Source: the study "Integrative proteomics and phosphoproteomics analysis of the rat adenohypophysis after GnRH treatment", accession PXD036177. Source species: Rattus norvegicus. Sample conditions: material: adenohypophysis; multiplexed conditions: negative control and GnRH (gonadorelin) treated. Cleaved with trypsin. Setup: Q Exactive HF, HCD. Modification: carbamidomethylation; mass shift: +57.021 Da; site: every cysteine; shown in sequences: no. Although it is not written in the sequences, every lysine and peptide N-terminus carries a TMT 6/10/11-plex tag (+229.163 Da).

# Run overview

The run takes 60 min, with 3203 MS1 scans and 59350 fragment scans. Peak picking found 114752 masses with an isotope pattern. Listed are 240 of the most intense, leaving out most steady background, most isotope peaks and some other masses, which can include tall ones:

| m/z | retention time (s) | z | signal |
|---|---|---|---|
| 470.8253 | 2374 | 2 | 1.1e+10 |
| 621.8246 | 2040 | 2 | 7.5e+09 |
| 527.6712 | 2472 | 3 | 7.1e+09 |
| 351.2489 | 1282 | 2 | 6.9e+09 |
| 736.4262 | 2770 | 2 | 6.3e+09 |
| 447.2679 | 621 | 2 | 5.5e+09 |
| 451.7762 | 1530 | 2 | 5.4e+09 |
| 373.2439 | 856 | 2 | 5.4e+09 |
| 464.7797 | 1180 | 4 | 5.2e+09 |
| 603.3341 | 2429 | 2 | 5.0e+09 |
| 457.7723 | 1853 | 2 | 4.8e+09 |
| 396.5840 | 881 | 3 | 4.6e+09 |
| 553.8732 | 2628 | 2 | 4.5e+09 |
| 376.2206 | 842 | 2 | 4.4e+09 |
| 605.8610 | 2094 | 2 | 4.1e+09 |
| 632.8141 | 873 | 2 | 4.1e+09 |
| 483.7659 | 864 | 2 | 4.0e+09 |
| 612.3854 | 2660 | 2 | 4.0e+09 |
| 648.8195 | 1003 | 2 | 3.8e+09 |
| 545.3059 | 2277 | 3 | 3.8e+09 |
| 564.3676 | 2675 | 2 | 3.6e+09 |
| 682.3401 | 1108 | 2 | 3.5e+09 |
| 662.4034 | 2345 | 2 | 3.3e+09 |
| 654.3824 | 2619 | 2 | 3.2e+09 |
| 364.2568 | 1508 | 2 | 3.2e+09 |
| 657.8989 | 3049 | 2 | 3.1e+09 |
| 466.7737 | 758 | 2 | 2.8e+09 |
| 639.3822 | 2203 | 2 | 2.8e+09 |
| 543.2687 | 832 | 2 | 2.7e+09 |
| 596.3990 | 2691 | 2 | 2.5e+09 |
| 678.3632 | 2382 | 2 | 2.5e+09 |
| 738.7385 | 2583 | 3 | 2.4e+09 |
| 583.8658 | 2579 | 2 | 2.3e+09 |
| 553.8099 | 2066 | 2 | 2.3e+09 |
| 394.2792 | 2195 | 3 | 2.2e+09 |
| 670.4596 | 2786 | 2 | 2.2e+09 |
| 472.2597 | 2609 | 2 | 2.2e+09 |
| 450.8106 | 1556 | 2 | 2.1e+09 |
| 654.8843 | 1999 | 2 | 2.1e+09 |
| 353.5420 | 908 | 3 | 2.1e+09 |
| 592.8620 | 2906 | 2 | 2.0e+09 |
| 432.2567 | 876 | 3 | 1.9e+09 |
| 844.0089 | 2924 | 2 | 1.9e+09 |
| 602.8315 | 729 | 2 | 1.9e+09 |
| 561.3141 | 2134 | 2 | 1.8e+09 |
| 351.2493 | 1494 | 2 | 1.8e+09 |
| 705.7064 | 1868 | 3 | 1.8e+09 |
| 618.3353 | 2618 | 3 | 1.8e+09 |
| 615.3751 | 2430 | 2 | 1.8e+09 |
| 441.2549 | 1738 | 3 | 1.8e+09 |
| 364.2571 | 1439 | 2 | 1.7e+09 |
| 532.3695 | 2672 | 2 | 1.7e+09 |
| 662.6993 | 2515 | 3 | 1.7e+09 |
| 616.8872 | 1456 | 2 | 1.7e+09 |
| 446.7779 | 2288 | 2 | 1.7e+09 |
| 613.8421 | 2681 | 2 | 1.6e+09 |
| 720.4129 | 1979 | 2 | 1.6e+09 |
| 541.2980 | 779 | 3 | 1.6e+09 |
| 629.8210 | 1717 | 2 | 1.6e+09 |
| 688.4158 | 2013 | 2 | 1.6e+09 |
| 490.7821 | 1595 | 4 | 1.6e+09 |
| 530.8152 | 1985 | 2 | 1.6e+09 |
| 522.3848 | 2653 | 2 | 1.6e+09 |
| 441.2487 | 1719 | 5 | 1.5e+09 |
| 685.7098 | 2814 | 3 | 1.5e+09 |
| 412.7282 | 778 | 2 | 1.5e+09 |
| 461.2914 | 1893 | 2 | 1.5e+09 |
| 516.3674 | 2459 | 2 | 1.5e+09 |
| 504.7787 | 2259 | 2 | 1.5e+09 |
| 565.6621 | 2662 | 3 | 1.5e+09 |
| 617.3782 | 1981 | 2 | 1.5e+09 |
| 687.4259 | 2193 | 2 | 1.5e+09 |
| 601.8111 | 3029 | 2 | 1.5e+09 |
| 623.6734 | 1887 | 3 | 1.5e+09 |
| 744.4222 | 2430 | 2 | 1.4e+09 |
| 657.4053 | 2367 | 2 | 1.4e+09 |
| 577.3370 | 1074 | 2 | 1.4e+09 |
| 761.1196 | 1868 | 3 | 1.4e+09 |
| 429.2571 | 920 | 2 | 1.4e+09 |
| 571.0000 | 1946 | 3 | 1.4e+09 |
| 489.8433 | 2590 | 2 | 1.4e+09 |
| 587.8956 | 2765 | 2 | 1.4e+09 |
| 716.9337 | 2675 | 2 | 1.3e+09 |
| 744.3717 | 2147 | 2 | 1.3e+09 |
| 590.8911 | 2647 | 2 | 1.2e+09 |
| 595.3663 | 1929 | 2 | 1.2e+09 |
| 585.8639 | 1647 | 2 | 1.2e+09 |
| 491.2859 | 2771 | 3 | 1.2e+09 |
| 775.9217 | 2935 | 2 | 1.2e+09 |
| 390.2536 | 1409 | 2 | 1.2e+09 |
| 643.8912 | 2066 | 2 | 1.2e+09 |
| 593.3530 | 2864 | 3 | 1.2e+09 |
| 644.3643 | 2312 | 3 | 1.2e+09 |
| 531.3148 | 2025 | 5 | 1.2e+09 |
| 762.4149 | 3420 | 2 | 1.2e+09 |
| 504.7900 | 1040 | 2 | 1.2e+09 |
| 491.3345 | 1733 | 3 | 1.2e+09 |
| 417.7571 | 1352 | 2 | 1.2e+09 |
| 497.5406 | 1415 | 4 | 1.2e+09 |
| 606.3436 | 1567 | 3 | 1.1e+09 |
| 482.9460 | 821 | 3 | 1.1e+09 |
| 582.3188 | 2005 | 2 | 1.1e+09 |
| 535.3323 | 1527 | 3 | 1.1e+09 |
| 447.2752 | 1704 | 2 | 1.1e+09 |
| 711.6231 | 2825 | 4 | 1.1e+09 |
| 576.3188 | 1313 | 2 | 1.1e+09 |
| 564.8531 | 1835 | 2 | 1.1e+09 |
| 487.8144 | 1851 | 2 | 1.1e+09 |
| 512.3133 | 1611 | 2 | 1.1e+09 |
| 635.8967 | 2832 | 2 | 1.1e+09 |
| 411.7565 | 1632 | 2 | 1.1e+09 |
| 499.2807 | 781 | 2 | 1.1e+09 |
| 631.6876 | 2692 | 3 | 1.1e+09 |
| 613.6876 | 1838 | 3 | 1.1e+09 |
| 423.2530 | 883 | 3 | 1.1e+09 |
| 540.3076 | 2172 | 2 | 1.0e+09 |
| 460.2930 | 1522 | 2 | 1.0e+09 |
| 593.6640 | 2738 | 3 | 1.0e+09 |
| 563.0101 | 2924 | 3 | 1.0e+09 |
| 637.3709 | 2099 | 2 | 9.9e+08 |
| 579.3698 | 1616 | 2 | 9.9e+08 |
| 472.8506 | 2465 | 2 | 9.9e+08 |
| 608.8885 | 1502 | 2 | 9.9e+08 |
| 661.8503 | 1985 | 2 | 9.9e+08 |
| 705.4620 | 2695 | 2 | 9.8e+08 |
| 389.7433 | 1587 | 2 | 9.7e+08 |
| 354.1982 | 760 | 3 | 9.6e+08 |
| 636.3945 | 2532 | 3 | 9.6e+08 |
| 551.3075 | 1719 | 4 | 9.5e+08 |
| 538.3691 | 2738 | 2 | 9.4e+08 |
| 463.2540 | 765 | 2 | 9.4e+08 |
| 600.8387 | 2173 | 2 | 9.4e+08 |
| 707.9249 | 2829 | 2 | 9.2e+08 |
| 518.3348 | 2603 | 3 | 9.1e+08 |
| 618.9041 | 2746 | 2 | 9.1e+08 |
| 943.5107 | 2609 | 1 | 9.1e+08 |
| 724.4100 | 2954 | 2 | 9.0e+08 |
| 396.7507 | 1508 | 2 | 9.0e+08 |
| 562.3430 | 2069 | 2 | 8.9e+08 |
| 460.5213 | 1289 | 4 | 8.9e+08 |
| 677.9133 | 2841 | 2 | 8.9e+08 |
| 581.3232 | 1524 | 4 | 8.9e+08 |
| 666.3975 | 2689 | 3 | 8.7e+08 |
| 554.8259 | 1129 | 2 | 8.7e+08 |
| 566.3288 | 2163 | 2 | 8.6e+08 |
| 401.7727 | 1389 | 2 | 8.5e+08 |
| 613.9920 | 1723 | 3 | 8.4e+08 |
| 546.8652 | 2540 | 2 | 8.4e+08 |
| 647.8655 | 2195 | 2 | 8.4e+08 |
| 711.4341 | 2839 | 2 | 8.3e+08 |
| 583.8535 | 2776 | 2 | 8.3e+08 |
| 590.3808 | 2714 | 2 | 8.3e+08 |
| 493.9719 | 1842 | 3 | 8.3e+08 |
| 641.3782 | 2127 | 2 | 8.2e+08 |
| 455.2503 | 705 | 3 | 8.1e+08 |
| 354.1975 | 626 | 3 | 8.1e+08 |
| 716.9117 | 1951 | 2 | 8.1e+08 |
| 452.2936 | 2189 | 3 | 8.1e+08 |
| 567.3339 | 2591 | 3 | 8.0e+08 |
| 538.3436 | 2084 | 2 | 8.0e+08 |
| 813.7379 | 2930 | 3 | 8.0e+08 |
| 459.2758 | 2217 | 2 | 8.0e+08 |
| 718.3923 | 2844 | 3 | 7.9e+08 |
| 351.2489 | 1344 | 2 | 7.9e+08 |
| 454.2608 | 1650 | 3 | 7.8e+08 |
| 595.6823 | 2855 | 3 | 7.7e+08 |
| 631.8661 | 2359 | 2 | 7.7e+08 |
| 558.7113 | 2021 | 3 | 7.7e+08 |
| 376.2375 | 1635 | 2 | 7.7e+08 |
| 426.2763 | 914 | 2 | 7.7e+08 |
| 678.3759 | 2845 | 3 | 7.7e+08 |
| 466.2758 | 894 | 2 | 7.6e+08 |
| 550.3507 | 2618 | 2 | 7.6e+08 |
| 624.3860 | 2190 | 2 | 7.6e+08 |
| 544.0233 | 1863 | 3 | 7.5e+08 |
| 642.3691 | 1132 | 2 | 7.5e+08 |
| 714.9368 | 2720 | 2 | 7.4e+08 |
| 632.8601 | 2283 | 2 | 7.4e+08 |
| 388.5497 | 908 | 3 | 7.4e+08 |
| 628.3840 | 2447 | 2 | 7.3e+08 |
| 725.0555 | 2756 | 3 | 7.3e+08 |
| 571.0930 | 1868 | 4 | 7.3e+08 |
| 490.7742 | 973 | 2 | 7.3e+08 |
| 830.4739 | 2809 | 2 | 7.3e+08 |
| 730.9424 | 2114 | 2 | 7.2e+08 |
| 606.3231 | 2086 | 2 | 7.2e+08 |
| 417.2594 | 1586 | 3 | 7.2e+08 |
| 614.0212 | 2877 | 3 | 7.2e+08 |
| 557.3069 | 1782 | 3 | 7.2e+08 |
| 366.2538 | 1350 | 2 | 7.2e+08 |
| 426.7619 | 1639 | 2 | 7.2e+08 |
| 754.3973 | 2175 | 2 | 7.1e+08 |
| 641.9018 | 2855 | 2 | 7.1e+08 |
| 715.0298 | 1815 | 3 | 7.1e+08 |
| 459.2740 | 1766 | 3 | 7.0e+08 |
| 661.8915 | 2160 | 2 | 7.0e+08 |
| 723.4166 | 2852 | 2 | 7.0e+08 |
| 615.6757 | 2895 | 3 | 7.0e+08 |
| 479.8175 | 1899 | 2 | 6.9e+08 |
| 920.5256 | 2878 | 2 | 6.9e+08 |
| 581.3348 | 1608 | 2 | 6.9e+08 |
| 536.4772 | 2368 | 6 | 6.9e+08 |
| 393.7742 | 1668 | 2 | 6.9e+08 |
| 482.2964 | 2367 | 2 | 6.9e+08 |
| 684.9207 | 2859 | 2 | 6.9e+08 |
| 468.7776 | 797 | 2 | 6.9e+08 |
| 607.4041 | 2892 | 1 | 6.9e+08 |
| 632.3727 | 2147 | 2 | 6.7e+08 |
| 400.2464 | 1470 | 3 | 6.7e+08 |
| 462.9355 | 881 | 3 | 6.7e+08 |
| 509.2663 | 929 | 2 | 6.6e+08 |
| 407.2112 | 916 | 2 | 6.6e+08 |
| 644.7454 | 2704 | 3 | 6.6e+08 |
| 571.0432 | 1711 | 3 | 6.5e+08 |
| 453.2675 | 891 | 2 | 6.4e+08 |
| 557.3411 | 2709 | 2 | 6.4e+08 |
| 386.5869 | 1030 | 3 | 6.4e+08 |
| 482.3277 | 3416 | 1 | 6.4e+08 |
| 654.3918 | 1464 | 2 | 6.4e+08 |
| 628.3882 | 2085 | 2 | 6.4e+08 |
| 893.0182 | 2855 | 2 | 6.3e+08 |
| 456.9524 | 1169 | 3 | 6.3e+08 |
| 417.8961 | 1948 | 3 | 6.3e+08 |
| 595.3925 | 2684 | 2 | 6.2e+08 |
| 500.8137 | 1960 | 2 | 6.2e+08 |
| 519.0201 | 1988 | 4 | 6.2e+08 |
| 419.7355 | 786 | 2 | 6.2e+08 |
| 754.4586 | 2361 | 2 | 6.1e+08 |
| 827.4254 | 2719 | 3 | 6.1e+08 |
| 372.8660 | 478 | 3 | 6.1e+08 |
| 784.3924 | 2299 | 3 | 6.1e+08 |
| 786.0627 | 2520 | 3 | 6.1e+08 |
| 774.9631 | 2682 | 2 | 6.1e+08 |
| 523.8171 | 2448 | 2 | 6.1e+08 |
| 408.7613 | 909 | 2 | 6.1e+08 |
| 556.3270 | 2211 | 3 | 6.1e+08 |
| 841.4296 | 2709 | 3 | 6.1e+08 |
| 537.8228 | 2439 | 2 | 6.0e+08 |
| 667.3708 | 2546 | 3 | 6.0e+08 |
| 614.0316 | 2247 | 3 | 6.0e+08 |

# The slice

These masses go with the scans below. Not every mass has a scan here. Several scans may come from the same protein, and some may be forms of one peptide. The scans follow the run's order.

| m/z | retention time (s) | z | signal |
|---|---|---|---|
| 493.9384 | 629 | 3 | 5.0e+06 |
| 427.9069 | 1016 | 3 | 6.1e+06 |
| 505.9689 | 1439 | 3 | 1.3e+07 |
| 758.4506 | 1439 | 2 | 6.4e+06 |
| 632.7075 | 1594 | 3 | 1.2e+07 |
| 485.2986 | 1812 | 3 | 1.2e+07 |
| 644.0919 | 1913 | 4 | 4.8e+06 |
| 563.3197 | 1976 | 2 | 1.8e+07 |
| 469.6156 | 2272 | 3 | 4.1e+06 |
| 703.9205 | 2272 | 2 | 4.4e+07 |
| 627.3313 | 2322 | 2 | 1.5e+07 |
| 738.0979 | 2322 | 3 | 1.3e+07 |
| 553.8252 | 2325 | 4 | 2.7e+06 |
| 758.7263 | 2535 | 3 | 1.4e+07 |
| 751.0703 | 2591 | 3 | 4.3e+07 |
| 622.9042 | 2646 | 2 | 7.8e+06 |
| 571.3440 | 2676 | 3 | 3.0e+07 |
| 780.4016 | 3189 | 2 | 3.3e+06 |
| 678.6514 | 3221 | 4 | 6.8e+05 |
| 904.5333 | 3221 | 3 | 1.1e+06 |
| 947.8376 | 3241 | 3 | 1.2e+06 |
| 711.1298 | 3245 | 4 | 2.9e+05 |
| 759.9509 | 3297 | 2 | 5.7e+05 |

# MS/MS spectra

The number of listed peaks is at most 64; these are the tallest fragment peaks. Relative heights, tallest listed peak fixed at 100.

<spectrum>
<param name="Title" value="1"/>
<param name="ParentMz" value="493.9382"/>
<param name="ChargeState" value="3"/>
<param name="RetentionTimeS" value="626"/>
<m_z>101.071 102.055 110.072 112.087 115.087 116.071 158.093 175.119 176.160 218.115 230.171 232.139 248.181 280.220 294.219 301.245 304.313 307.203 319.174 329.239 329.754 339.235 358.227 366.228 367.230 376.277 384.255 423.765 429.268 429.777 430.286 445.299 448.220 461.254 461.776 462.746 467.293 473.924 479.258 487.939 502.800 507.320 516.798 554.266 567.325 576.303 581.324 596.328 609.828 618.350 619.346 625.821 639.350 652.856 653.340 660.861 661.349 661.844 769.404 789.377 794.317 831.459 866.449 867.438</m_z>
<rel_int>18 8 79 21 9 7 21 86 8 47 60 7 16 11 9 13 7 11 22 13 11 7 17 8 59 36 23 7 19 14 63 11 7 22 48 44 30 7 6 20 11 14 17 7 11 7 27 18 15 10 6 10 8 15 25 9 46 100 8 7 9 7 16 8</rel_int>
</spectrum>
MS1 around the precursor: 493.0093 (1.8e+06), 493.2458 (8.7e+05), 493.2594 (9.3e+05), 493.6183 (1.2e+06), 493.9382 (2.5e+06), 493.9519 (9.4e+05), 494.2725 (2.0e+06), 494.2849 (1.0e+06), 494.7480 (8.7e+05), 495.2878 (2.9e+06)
Best match: KVCGEEGSR
Assignment confidence: 99%
Protein: Epidermal growth factor receptor kinase substrate 8-like protein 2 (Eps8l2_predicted, A6HXU8)
Annotated peaks:
175.12: y1 +R
319.17: y3 +GS
448.22: y4 +E
794.32: y7 +CGE
294.22: b1++ +K
423.77: b3++ +VC
516.80: b5++ +GE
581.32: b6++ +E
609.83: b7++ +G
653.34: b8++ +S
158.09: y1-NH3
487.94: p-H2O+++
102.06: immonium E
112.09: immonium R-NH3
230.17: whole tag

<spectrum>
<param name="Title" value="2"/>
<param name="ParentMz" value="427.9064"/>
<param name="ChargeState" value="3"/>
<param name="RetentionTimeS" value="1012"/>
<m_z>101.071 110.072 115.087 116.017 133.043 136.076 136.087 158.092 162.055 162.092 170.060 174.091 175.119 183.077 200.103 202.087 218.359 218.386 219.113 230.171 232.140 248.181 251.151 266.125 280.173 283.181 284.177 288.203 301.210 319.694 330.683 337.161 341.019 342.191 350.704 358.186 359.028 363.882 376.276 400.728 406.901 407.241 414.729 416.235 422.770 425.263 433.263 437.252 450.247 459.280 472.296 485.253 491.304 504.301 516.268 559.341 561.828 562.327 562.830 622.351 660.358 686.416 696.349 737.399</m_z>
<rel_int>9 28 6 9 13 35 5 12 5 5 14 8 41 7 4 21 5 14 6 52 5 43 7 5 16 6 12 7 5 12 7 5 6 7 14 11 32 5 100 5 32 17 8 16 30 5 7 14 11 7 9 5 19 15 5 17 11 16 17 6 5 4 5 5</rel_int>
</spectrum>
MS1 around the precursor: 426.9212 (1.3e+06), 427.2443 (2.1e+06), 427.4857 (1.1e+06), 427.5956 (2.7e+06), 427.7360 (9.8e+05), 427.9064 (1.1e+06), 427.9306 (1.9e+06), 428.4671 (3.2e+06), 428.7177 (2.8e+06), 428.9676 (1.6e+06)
Best match: not identified

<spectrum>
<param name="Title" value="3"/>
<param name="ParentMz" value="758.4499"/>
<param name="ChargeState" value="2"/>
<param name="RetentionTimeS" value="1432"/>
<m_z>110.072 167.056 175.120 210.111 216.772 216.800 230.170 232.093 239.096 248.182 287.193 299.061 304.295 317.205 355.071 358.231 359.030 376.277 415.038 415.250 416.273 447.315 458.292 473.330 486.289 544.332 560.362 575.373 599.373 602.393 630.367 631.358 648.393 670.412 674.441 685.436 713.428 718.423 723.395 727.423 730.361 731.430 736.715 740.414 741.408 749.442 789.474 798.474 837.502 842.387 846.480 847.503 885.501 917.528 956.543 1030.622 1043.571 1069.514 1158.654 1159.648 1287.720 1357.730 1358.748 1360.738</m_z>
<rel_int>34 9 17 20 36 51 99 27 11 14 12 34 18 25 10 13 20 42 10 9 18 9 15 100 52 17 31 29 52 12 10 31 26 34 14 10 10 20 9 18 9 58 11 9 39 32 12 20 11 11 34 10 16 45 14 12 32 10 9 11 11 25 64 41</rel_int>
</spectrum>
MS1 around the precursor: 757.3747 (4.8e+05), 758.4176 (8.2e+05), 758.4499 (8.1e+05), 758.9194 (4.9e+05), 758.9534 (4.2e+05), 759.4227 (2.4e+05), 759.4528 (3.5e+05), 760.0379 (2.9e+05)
Best match: GAGAIAGASASPK
Assignment confidence: 99%
Protein: Desmoplakin (Dsp, F1LMV6)
Annotated peaks:
376.28: y1 +K
473.33: y2 +P
560.36: y3 +S
718.42: y5 +SA
789.47: y6 +A
846.48: y7 +G
917.53: y8 +A
1030.62: y9 +I
287.19: b1 +G
358.23: b2 +A
415.25: b3 +G
486.29: b4 +A
599.37: b5 +I
670.41: b6 +A
727.42: b7 +G
798.47: b8 +A
885.50: b9 +S
956.54: b10 +A
1043.57: b11 +S
458.29: a4
749.44: p-H2O++
230.17: whole tag
Likely co-fragmented peptide: STCTYVGAAK (2+), giving y2 447.32, y4 575.37, y5 674.44, y6 837.50, b8 1069.51

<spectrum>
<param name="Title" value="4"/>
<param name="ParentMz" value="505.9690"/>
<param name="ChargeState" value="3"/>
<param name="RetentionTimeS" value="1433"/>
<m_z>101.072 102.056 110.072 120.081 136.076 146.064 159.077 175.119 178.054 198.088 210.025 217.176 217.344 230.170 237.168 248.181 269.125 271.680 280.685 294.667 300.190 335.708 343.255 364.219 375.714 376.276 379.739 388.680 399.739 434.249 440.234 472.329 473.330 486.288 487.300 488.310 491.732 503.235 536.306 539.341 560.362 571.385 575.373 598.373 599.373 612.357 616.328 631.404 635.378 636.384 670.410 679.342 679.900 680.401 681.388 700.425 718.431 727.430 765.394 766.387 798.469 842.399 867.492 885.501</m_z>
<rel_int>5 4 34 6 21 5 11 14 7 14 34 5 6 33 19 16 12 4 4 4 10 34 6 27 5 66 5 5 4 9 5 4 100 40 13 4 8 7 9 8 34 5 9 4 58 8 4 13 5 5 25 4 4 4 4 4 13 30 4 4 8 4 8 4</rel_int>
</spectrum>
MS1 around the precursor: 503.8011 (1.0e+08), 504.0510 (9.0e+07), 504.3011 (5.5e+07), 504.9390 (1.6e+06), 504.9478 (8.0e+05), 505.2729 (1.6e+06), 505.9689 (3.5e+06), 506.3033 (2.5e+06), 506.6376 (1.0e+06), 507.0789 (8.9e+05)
The same neutral mass as scan 3, at another charge and at about the same time. Shared peaks include scan 3's b6, b7, b8, b9, y1, y2, y3 and y5.
Best match: GAGAIAGASASPK
Assignment confidence: 99%
Protein: Desmoplakin (Dsp, F1LMV6)
Annotated peaks:
376.28: y1 +K
473.33: y2 +P
237.17: y2++
560.36: y3 +S
280.69: y3++
631.40: y4 +A
718.43: y5 +S
486.29: b4
599.37: b5 +I
670.41: b6 +A
727.43: b7 +G
798.47: b8 +A
885.50: b9 +S
271.68: y3-H2O++
700.43: y5-H2O
867.49: b9-H2O
159.08: int(AS)
230.17: whole tag

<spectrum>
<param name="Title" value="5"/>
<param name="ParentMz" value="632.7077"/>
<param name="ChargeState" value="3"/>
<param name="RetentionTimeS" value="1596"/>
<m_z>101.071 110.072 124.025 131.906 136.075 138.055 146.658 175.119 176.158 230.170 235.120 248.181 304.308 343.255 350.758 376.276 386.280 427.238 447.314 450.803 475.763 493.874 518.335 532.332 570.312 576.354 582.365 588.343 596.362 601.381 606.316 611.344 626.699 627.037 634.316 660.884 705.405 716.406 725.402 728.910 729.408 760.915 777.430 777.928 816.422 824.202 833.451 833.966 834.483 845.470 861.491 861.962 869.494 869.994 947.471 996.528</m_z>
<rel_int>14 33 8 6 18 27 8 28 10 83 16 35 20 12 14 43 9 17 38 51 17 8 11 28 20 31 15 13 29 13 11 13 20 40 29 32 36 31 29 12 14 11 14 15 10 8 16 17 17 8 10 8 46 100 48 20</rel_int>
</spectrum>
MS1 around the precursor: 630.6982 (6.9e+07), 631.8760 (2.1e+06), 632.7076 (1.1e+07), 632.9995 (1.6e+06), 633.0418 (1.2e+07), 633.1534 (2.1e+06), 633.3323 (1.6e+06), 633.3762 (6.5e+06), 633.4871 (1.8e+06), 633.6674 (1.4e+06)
Best match: LKAEYQEEAK
Assignment confidence: 99%
Protein: Desmoplakin (Dsp, F1LMV6)
Annotated peaks:
376.28: y1 +K
447.31: y2 +A
576.35: y3 +E
705.41: y4 +E
833.45: y5 +Q
996.53: y6 +Y
777.43: y9++ +KAE
343.26: b1 +L
350.76: b2++ +K
386.28: b3++ +A
450.80: b4++ +E
532.33: b5++ +Y
596.36: b6++ +Q
660.88: b7++ +E
725.40: b8++ +E
760.92: b9++ +A
816.42: y5-NH3
716.41: b8-H2O++
626.70: p-H2O+++
627.04: p-NH3+++
101.07: immonium Q
136.08: immonium Y
230.17: whole tag
777.93: y9++ M+1

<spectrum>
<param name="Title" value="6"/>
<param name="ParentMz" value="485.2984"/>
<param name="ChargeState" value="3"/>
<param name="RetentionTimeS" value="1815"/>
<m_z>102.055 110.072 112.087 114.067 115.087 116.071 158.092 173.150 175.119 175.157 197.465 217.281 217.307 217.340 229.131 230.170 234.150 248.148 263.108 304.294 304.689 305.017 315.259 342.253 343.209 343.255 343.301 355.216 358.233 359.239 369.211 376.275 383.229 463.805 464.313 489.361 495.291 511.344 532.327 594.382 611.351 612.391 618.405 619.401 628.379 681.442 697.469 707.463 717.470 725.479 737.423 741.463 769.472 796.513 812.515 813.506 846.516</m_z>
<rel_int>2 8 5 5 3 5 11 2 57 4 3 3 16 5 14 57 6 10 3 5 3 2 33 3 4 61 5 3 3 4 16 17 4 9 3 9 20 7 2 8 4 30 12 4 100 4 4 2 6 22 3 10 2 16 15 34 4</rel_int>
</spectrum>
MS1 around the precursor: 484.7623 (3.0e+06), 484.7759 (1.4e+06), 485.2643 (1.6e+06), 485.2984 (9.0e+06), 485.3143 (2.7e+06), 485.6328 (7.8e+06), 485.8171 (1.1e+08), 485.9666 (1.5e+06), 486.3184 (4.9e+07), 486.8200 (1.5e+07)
Best match: QHLEVELK
Assignment confidence: 99%
Protein: Desmoplakin (Dsp, F1LMV6)
Annotated peaks:
376.28: y1 +K
489.36: y2 +L
618.41: y3 +E
717.47: y4 +V
359.24: y4++
846.52: y5 +E
358.23: b1 +Q
495.29: b2 +H
248.15: b2++
304.69: b3++ +L
737.42: b4 +E
369.21: b4++
102.06: immonium E
110.07: immonium H
230.17: whole tag

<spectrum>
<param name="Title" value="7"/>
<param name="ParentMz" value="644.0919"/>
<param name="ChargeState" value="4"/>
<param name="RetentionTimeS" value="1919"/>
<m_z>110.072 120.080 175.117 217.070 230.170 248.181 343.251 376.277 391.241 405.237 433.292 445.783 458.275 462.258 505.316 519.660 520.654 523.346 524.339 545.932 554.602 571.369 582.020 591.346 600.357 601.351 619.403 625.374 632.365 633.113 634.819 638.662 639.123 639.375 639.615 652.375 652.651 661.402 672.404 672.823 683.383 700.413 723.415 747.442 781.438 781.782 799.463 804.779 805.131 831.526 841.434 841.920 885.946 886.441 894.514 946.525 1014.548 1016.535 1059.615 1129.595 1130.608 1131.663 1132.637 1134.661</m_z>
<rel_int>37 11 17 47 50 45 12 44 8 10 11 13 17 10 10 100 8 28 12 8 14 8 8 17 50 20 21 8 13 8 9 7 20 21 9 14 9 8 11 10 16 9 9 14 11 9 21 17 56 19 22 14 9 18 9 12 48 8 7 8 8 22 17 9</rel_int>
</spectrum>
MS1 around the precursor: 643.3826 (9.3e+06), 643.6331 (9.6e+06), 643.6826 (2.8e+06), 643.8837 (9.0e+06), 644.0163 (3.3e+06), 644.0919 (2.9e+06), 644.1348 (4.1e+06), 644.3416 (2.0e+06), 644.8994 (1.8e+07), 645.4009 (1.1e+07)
Best match: IVETHNEEYPHTFQVSGK
Assignment confidence: 99%
Protein: FYVE, RhoGEF and PH domain-containing protein 4 (Fgd4, O88387)
Annotated peaks:
376.28: y1 +K
433.29: y2 +G
619.40: y4 +VS
747.44: y5 +Q
894.51: y6 +F
1132.64: y8 +HT
343.25: b1 +I
571.37: b3 +VE
672.40: b4 +T
405.24: b5++ +H
462.26: b6++ +N
672.82: b9++ +EEY
110.07: immonium H
120.08: immonium F
230.17: whole tag

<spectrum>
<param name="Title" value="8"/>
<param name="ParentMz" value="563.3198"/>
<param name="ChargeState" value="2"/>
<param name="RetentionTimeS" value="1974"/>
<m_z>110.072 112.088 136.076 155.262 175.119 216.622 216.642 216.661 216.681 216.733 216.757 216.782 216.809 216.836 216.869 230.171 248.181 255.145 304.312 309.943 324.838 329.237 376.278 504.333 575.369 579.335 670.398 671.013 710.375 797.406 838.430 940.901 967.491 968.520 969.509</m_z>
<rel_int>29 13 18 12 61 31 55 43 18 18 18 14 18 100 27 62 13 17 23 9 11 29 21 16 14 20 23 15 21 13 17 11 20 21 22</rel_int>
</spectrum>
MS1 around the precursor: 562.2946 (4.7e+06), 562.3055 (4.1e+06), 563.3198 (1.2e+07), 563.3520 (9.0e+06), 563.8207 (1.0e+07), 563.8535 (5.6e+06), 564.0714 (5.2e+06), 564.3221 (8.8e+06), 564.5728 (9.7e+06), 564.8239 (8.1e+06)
Best match: VSYMQLR
Assignment confidence: 95%
Protein: Desmoplakin (Dsp, F1LMV6)
Annotated peaks:
175.12: y1 +R
797.41: y6
329.24: b1 +V
579.34: b3 +SY
710.38: b4 +M
838.43: b5 +Q
112.09: immonium R-NH3
136.08: immonium Y
230.17: whole tag

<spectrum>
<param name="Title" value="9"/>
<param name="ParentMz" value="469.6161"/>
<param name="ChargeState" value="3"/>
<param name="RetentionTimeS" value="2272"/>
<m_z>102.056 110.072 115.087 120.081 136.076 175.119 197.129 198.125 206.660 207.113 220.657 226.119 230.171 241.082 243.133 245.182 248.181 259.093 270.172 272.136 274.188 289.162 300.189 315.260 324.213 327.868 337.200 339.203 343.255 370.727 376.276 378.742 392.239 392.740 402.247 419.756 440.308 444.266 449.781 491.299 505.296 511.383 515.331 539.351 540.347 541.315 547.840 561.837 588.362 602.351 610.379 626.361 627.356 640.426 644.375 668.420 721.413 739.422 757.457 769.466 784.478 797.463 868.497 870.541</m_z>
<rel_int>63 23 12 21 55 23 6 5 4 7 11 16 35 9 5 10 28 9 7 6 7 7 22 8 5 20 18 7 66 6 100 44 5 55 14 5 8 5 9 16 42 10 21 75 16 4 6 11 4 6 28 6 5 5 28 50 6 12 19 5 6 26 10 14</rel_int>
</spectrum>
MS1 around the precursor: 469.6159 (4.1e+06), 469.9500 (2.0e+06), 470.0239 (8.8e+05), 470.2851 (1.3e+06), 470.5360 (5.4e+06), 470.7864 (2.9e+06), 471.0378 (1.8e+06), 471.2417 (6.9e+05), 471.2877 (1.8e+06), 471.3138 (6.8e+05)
Best match: LPVEEAYK
Assignment confidence: 99%
Protein: Desmoplakin (Dsp, F1LMV6)
Annotated peaks:
376.28: y1 +K
270.17: y2++ +Y
610.38: y3 +A
739.42: y4 +E
343.26: b1 +L
440.31: b2 +P
668.42: b4 +VE
797.46: b5 +E
868.50: b6 +A
721.41: y4-H2O
315.26: a1
511.38: a3
640.43: a4
769.47: a5
102.06: immonium E
136.08: immonium Y
230.17: whole tag

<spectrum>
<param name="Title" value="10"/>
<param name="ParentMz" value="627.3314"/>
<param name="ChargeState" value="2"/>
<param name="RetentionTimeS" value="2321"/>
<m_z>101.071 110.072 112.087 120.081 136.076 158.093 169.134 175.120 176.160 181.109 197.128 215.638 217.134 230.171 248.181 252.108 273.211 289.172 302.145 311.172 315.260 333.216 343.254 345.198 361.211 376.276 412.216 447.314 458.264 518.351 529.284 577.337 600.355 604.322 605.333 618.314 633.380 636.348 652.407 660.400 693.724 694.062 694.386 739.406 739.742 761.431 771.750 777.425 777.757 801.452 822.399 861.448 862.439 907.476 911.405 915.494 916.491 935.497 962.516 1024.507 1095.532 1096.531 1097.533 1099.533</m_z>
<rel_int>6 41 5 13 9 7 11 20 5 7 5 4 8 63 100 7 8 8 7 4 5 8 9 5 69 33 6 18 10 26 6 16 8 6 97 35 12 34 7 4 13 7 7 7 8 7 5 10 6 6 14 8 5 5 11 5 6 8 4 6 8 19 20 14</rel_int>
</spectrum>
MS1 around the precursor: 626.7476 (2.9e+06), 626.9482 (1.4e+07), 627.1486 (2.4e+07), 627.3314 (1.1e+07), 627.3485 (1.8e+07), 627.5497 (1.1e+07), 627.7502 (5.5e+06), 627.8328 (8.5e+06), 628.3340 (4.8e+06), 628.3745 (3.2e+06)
Best match: LCDFGISGR
Assignment confidence: 99%
Protein: Dual specificity mitogen-activated protein kinase kinase 7 (Map2k7, Q4KSH7)
Annotated peaks:
175.12: y1 +R
636.35: y6
911.41: y8 +CD
343.25: b1 +L
618.31: b3 +CD
822.40: b5 +FG
935.50: b6 +I
158.09: y1-NH3
302.15: y3-NH3
315.26: a1
112.09: immonium R-NH3
120.08: immonium F
230.17: whole tag

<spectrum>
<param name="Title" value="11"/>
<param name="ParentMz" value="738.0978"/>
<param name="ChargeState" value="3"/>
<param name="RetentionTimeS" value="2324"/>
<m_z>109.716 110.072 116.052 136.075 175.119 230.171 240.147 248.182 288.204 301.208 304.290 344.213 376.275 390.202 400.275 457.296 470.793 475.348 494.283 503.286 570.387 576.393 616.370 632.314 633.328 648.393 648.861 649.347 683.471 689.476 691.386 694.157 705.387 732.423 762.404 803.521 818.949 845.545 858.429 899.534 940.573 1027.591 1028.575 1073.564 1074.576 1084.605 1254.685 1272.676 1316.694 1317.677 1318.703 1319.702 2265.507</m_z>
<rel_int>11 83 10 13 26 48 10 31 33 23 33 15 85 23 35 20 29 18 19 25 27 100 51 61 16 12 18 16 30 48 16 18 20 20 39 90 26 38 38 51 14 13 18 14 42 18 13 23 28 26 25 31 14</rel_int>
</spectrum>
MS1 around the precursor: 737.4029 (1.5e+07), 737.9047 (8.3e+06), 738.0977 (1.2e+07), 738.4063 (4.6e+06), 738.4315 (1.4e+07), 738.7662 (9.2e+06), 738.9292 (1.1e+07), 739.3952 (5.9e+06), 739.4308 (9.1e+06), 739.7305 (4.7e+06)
Best match: NLLLTDQGSTHNITVK
Assignment confidence: 99%
Protein: Desmoplakin (Dsp, F1LMV6)
Annotated peaks:
376.28: y1 +K
475.35: y2 +V
576.39: y3 +T
689.48: y4 +I
803.52: y5 +N
940.57: y6 +H
470.79: y6++
344.21: b1 +N
457.30: b2 +L
570.39: b3 +L
683.47: b4 +L
899.53: b6 +TD
1027.59: b7 +Q
1084.61: b8 +G
1272.68: b10 +ST
705.39: b11++ +H
762.40: b12++ +N
818.95: b13++ +I
648.86: y10-NH3++
1254.69: b10-H2O
732.42: p-NH3+++
110.07: immonium H
230.17: whole tag

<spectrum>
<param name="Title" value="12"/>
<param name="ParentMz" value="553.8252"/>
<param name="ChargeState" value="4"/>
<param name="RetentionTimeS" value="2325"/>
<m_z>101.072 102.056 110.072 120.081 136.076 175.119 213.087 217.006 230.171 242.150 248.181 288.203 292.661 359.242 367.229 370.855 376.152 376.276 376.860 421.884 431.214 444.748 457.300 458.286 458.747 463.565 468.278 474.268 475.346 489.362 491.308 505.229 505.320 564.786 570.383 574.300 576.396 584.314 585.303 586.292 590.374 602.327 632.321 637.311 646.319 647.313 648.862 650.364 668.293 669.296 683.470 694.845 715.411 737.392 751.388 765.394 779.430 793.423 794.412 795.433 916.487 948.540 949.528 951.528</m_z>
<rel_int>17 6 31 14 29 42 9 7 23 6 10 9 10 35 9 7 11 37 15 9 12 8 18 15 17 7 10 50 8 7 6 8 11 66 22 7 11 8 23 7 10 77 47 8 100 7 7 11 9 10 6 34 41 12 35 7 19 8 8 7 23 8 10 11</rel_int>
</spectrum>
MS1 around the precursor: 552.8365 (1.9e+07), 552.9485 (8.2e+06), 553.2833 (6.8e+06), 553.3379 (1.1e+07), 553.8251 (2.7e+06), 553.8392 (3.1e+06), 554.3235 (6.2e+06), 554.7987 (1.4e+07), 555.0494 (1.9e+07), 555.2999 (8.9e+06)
The same neutral mass as scan 11, at another charge and at about the same time. Recurring here: that scan's b2, b3, b4, y1, y2 and y3.
Best match: NLLLTDQGSTHNITVK
Assignment confidence: 90%
Protein: Desmoplakin (Dsp, F1LMV6)
Annotated peaks:
376.28: y1 +K
475.35: y2 +V
576.40: y3 +T
457.30: b2 +NL
570.38: b3 +L
683.47: b4 +L
648.86: y10-NH3++
101.07: immonium Q
110.07: immonium H
230.17: whole tag

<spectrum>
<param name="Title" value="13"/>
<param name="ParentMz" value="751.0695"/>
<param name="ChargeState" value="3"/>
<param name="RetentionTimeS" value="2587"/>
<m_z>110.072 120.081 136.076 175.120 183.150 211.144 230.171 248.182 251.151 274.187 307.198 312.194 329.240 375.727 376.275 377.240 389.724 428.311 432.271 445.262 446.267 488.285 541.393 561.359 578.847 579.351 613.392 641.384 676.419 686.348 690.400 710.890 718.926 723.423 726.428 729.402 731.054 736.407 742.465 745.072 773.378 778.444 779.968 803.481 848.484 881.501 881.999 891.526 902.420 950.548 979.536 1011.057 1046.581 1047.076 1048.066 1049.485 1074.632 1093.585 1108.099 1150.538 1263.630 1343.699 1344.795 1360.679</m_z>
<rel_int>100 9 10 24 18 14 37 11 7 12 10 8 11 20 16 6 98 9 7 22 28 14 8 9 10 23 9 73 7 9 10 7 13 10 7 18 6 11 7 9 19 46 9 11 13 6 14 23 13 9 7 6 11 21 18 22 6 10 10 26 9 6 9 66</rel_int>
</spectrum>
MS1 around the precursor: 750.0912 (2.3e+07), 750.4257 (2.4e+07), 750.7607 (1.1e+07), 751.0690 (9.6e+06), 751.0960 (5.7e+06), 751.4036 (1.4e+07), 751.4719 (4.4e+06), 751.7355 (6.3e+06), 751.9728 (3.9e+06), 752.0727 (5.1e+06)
Best match: SQPVHLPLTFESGPEEVR
Assignment confidence: 99%
Protein: Epidermal growth factor receptor kinase substrate 8-like protein 2 (Eps8l2_predicted, A6HXU8)
Annotated peaks:
175.12: y1 +R
274.19: y2 +V
686.35: y6
773.38: y7 +S
902.42: y8 +E
1049.49: y9 +F
1150.54: y10 +T
1263.63: y11 +L
1360.68: y12 +P
445.26: b2 +SQ
641.38: b4 +PV
778.44: b5 +H
389.72: b5++
891.53: b6 +L
446.27: b6++
613.39: a4
745.07: p-H2O+++
183.15: int(LP-CO)
211.14: int(LP)
251.15: int(HL)
312.19: int(PLT)
110.07: immonium H
120.08: immonium F
230.17: whole tag
Likely co-fragmented peptide: GM[Oxidation]TPAEAEMHFLENAK (3+), giving y1 376.28, y3 561.36, y4 690.40, y5 803.48, y6 950.55

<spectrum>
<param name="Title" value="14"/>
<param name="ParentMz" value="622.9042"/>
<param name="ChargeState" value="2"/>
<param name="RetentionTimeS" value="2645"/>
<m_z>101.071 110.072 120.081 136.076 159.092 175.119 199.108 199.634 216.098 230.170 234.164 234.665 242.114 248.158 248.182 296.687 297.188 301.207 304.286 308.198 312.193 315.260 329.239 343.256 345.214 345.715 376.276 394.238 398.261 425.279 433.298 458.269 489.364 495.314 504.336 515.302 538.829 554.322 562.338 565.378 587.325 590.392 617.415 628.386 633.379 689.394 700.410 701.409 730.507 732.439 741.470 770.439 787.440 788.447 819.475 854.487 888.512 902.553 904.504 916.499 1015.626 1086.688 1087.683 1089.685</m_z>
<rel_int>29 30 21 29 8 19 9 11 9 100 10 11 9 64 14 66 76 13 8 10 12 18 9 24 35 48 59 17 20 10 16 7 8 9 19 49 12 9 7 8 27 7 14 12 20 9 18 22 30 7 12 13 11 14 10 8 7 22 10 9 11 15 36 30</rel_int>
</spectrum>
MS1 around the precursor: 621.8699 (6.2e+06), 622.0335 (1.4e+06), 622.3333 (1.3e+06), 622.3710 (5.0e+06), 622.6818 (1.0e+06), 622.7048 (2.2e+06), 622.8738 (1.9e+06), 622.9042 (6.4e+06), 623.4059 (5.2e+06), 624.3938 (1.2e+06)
Best match: IGDILQK
Assignment confidence: 35%
Other possibilities: something else, 65%
Protein: FYVE, RhoGEF and PH domain-containing protein 4 (Fgd4, O88387), if the peptide is right
Annotated peaks:
376.28: y1 +K
504.34: y2 +Q
617.42: y3 +L
730.51: y4 +I
902.55: y6 +GD
343.26: b1 +I
515.30: b3 +GD
628.39: b4 +I
741.47: b5 +L
315.26: a1
101.07: immonium Q
230.17: whole tag

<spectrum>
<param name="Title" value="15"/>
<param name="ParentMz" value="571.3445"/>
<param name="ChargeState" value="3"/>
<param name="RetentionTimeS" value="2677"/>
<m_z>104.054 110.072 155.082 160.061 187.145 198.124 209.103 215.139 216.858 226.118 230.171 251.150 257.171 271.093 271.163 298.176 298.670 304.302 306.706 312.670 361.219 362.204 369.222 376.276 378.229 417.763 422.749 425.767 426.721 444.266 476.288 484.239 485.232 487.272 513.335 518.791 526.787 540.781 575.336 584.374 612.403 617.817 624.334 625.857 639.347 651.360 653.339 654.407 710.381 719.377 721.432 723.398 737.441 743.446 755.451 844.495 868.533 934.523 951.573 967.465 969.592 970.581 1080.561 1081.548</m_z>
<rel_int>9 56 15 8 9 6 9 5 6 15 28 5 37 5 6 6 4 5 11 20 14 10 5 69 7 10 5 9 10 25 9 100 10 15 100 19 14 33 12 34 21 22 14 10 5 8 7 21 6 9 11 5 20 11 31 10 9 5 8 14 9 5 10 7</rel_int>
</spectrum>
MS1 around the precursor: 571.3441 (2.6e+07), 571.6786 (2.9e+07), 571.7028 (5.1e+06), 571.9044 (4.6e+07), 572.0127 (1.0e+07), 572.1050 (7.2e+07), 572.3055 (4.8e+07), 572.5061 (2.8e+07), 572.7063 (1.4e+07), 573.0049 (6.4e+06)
Best match: DVPLTLTMVHK
Assignment confidence: 99%
Protein: Corticosteroid-binding globulin (Serpina6, P31211)
Annotated peaks:
376.28: y1 +K
513.34: y2 +H
257.17: y2++
612.40: y3 +V
306.71: y3++
743.45: y4 +M
844.50: y5 +T
422.75: y5++
444.27: b2 +DV
654.41: b4 +PL
755.45: b5 +T
868.53: b6 +L
969.59: b7 +T
737.44: b5-H2O
951.57: b7-H2O
187.15: int(LT-CO)
215.14: int(LT)
104.05: immonium M
110.07: immonium H
230.17: whole tag

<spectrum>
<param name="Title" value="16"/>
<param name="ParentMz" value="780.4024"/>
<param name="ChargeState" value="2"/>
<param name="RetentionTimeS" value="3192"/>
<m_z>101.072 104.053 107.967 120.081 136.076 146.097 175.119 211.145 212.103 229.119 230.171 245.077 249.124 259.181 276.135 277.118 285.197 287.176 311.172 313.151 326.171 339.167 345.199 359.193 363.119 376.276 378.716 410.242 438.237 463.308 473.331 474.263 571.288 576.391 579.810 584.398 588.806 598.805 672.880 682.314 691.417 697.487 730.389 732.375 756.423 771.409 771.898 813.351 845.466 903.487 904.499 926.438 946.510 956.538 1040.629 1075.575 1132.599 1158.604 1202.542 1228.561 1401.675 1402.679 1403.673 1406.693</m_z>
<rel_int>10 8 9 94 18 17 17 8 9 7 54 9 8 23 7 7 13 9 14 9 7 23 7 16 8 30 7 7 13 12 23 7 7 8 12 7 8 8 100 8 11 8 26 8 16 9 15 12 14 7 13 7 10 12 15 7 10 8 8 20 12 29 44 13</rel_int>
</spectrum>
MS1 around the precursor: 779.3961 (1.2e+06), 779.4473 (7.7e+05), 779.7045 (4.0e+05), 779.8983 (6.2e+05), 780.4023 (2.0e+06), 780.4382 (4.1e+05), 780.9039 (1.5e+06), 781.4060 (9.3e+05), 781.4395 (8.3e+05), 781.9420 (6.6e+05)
Best match: unknown

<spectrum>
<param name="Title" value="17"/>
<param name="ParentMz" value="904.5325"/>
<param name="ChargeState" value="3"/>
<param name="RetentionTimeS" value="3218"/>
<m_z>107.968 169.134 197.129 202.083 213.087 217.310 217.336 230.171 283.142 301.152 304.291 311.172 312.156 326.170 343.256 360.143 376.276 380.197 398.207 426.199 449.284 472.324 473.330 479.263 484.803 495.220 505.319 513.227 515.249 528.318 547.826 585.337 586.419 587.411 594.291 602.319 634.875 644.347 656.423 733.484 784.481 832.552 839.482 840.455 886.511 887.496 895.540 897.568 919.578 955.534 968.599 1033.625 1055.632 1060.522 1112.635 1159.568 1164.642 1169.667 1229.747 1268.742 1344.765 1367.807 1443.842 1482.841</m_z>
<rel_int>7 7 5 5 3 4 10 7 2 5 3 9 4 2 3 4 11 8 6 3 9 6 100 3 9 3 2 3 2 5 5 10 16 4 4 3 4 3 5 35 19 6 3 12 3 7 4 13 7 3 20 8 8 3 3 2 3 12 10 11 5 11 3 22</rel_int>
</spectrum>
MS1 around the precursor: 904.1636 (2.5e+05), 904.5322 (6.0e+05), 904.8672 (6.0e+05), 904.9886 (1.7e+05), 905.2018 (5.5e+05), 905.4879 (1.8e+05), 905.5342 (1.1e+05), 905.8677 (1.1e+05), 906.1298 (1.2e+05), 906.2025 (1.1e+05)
Best match: LLEAQLASGGVVDPVNSVFLPK
Assignment confidence: 99%
Protein: Desmoplakin (Dsp, F1LMV6)
Annotated peaks:
376.28: y1 +K
473.33: y2 +P
586.42: y3 +L
733.48: y4 +F
832.55: y5 +V
919.58: y6 +S
1033.63: y7 +N
1229.75: y9 +PV
1344.77: y10 +D
1443.84: y11 +V
343.26: b1 +L
656.42: b4 +LEA
784.48: b5 +Q
897.57: b6 +L
968.60: b7 +A
1055.63: b8 +S
1112.64: b9 +G
1169.67: b10 +G
1268.74: b11 +V
1367.81: b12 +V
1482.84: b13 +D
169.13: int(PV-CO)
197.13: int(PV)
202.08: int(NS)
213.09: int(DP)
283.14: int(VNS-H2O)
301.15: int(VNS)
311.17: int(PVN)
312.16: int(VDP)
398.21: int(PVNS)
426.20: int(DPVN)
230.17: whole tag

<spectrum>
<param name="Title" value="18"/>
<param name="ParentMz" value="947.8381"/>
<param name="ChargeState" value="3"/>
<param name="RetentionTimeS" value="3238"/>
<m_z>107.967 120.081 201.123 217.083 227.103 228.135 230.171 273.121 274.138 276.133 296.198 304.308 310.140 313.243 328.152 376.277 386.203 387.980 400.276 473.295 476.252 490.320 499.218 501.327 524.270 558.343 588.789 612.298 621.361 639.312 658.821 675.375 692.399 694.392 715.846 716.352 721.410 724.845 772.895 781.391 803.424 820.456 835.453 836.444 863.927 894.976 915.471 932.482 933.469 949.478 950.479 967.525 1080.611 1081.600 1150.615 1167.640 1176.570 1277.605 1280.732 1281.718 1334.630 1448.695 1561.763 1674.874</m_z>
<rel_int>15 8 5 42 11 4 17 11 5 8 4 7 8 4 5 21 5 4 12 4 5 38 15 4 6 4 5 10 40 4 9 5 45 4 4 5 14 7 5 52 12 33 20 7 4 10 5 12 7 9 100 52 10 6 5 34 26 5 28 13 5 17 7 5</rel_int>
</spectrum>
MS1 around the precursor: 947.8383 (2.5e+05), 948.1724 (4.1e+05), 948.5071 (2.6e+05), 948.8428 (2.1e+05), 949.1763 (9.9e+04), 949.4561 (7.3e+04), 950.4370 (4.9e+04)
Best match: AVTGYNDPETGNIISLFQAMNK
Assignment confidence: 99%
Protein: Desmoplakin (Dsp, F1LMV6)
Annotated peaks:
376.28: y1 +K
490.32: y2 +N
621.36: y3 +M
692.40: y4 +A
820.46: y5 +Q
967.53: y6 +F
1080.61: y7 +L
1167.64: y8 +S
1280.73: y9 +I
400.28: b2 +AV
501.33: b3 +T
558.34: b4 +G
721.41: b5 +Y
835.45: b6 +N
950.48: b7 +D
1176.57: b9 +PE
1334.63: b11 +TG
1448.70: b12 +N
1561.76: b13 +I
1674.87: b14 +I
473.30: y2-NH3
675.38: y4-NH3
803.42: y5-NH3
1150.62: y8-NH3
932.48: b7-H2O
201.12: int(VT)
227.10: int(PE)
228.14: int(NI)
273.12: int(TGN)
276.13: int(FQ)
310.14: int(PET-H2O)
328.15: int(PET)
386.20: int(TGNI)
476.25: int(SLFQ)
499.22: int(PETGN)
612.30: int(PETGNI)
120.08: immonium F
230.17: whole tag

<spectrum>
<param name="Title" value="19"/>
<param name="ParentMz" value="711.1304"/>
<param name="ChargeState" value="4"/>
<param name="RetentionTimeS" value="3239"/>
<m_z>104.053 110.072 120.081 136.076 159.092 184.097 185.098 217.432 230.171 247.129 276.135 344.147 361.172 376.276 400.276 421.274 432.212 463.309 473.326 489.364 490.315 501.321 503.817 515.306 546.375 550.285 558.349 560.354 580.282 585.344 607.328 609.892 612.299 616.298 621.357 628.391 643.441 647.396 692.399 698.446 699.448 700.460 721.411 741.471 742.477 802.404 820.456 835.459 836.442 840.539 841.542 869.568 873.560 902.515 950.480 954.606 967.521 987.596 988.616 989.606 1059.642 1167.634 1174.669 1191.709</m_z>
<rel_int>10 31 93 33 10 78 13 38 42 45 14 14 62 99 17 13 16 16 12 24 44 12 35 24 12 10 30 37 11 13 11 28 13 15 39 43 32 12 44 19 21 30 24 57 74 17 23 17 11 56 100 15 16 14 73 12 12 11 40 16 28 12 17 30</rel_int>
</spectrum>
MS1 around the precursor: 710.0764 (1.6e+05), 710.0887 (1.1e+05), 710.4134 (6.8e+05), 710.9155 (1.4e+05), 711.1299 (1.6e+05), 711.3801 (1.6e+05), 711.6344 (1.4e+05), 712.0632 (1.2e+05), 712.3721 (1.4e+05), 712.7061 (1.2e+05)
The same neutral mass as scan 18, at another charge and at about the same time. The peaks in common include scan 18's b7, y1, y2, y3, y4, y5, y6 and y8.
Best match: AVTGYNDPETGNIISLFQAMNK
Assignment confidence: 99%
Protein: Desmoplakin (Dsp, F1LMV6)
Annotated peaks:
376.28: y1 +K
490.32: y2 +N
621.36: y3 +M
692.40: y4 +A
820.46: y5 +Q
967.52: y6 +F
1167.63: y8 +SL
400.28: b2 +AV
501.32: b3 +T
558.35: b4 +G
721.41: b5 +Y
835.46: b6 +N
950.48: b7 +D
473.33: a3
612.30: int(PETGNI)
104.05: immonium M
120.08: immonium F
136.08: immonium Y
230.17: whole tag

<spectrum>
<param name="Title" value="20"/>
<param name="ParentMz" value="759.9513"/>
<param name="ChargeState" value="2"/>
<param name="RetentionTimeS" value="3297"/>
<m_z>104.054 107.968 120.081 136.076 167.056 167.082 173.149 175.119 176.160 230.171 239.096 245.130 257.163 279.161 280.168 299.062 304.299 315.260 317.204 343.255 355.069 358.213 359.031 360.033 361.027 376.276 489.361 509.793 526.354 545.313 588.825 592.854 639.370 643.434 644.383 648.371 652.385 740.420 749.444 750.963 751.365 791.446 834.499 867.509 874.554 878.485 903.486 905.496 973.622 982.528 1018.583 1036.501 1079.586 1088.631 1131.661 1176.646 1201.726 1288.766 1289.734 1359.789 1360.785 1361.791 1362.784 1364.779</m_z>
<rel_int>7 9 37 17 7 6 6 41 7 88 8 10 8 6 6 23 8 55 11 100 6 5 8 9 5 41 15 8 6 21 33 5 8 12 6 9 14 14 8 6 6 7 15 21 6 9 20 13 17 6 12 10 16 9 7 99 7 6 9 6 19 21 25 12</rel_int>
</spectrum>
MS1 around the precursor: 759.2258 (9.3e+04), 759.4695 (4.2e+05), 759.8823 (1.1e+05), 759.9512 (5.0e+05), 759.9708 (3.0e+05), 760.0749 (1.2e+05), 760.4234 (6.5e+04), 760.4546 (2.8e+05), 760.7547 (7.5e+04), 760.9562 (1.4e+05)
Best match: LPPDFFSVLVR
Assignment confidence: 99%
Protein: GATOR2 complex protein WDR24 (Wdr24, A0A8I6AND7)
Annotated peaks:
175.12: y1 +R
867.51: y7
982.53: y8 +D
1079.59: y9 +P
1176.65: y10 +P
588.83: y10++
343.26: b1 +L
652.39: b4 +PPD
257.16: y2-NH3
315.26: a1
120.08: immonium F
230.17: whole tag
Likely co-fragmented peptide: SLDVFNIILVR (2+), giving b3 545.31, b4 644.38, b5 791.45, y7 874.55, b6 905.50, y8 973.62, b7 1018.58, b8 1131.66, y10 1201.73

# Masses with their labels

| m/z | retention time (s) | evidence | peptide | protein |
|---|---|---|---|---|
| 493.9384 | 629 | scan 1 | KVCGEEGSR | Epidermal growth factor receptor kinase substrate 8-like protein 2 (A6HXU8) |
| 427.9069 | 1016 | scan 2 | unassigned | - |
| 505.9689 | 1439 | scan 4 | GAGAIAGASASPK | Dsp |
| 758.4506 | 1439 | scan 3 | GAGAIAGASASPK | Dsp |
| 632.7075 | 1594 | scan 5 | LKAEYQEEAK | Dsp |
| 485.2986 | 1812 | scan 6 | QHLEVELK | Dsp |
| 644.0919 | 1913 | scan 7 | IVETHNEEYPHTFQVSGK | Fgd4 |
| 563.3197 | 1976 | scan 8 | VSYMQLR | Dsp |
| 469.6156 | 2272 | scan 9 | LPVEEAYK | Dsp |
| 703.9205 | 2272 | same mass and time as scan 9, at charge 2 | LPVEEAYK | Dsp |
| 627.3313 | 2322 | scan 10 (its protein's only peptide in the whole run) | LCDFGISGR | Map2k7 (rests on one peptide) |
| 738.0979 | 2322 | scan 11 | NLLLTDQGSTHNITVK | Dsp |
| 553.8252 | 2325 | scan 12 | NLLLTDQGSTHNITVK | Dsp |
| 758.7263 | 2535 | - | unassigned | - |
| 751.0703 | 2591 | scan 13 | SQPVHLPLTFESGPEEVR | Epidermal growth factor receptor kinase substrate 8-like protein 2 (A6HXU8) |
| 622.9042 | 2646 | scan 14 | IGDILQK (only a guess) | Fgd4, if the peptide is right |
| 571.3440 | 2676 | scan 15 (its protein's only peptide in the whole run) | DVPLTLTMVHK | Serpina6 (rests on one peptide) |
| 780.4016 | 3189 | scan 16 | unassigned | - |
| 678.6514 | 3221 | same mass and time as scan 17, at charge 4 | LLEAQLASGGVVDPVNSVFLPK | Dsp |
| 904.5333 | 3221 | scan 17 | LLEAQLASGGVVDPVNSVFLPK | Dsp |
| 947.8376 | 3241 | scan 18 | AVTGYNDPETGNIISLFQAMNK | Dsp |
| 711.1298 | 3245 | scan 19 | AVTGYNDPETGNIISLFQAMNK | Dsp |
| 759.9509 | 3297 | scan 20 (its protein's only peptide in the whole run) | LPPDFFSVLVR | Wdr24 (rests on one peptide) |

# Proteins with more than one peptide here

- Scans 1 and 13: 2 peptides of Epidermal growth factor receptor kinase substrate 8-like protein 2 (Eps8l2_predicted, A6HXU8). These scans cover residues 634-651 and 685-693 of its 743 residues.
- Scans 3, 4, 5, 6, 8, 9, 11, 12, 17, 18 and 19: 8 peptides of Desmoplakin (Dsp, F1LMV6). These scans cover residues 697-712, 1296-1303, 1337-1346, 2021-2033, 2131-2152, 2188-2194, 2317-2324 and 2342-2363 of its 2877 residues.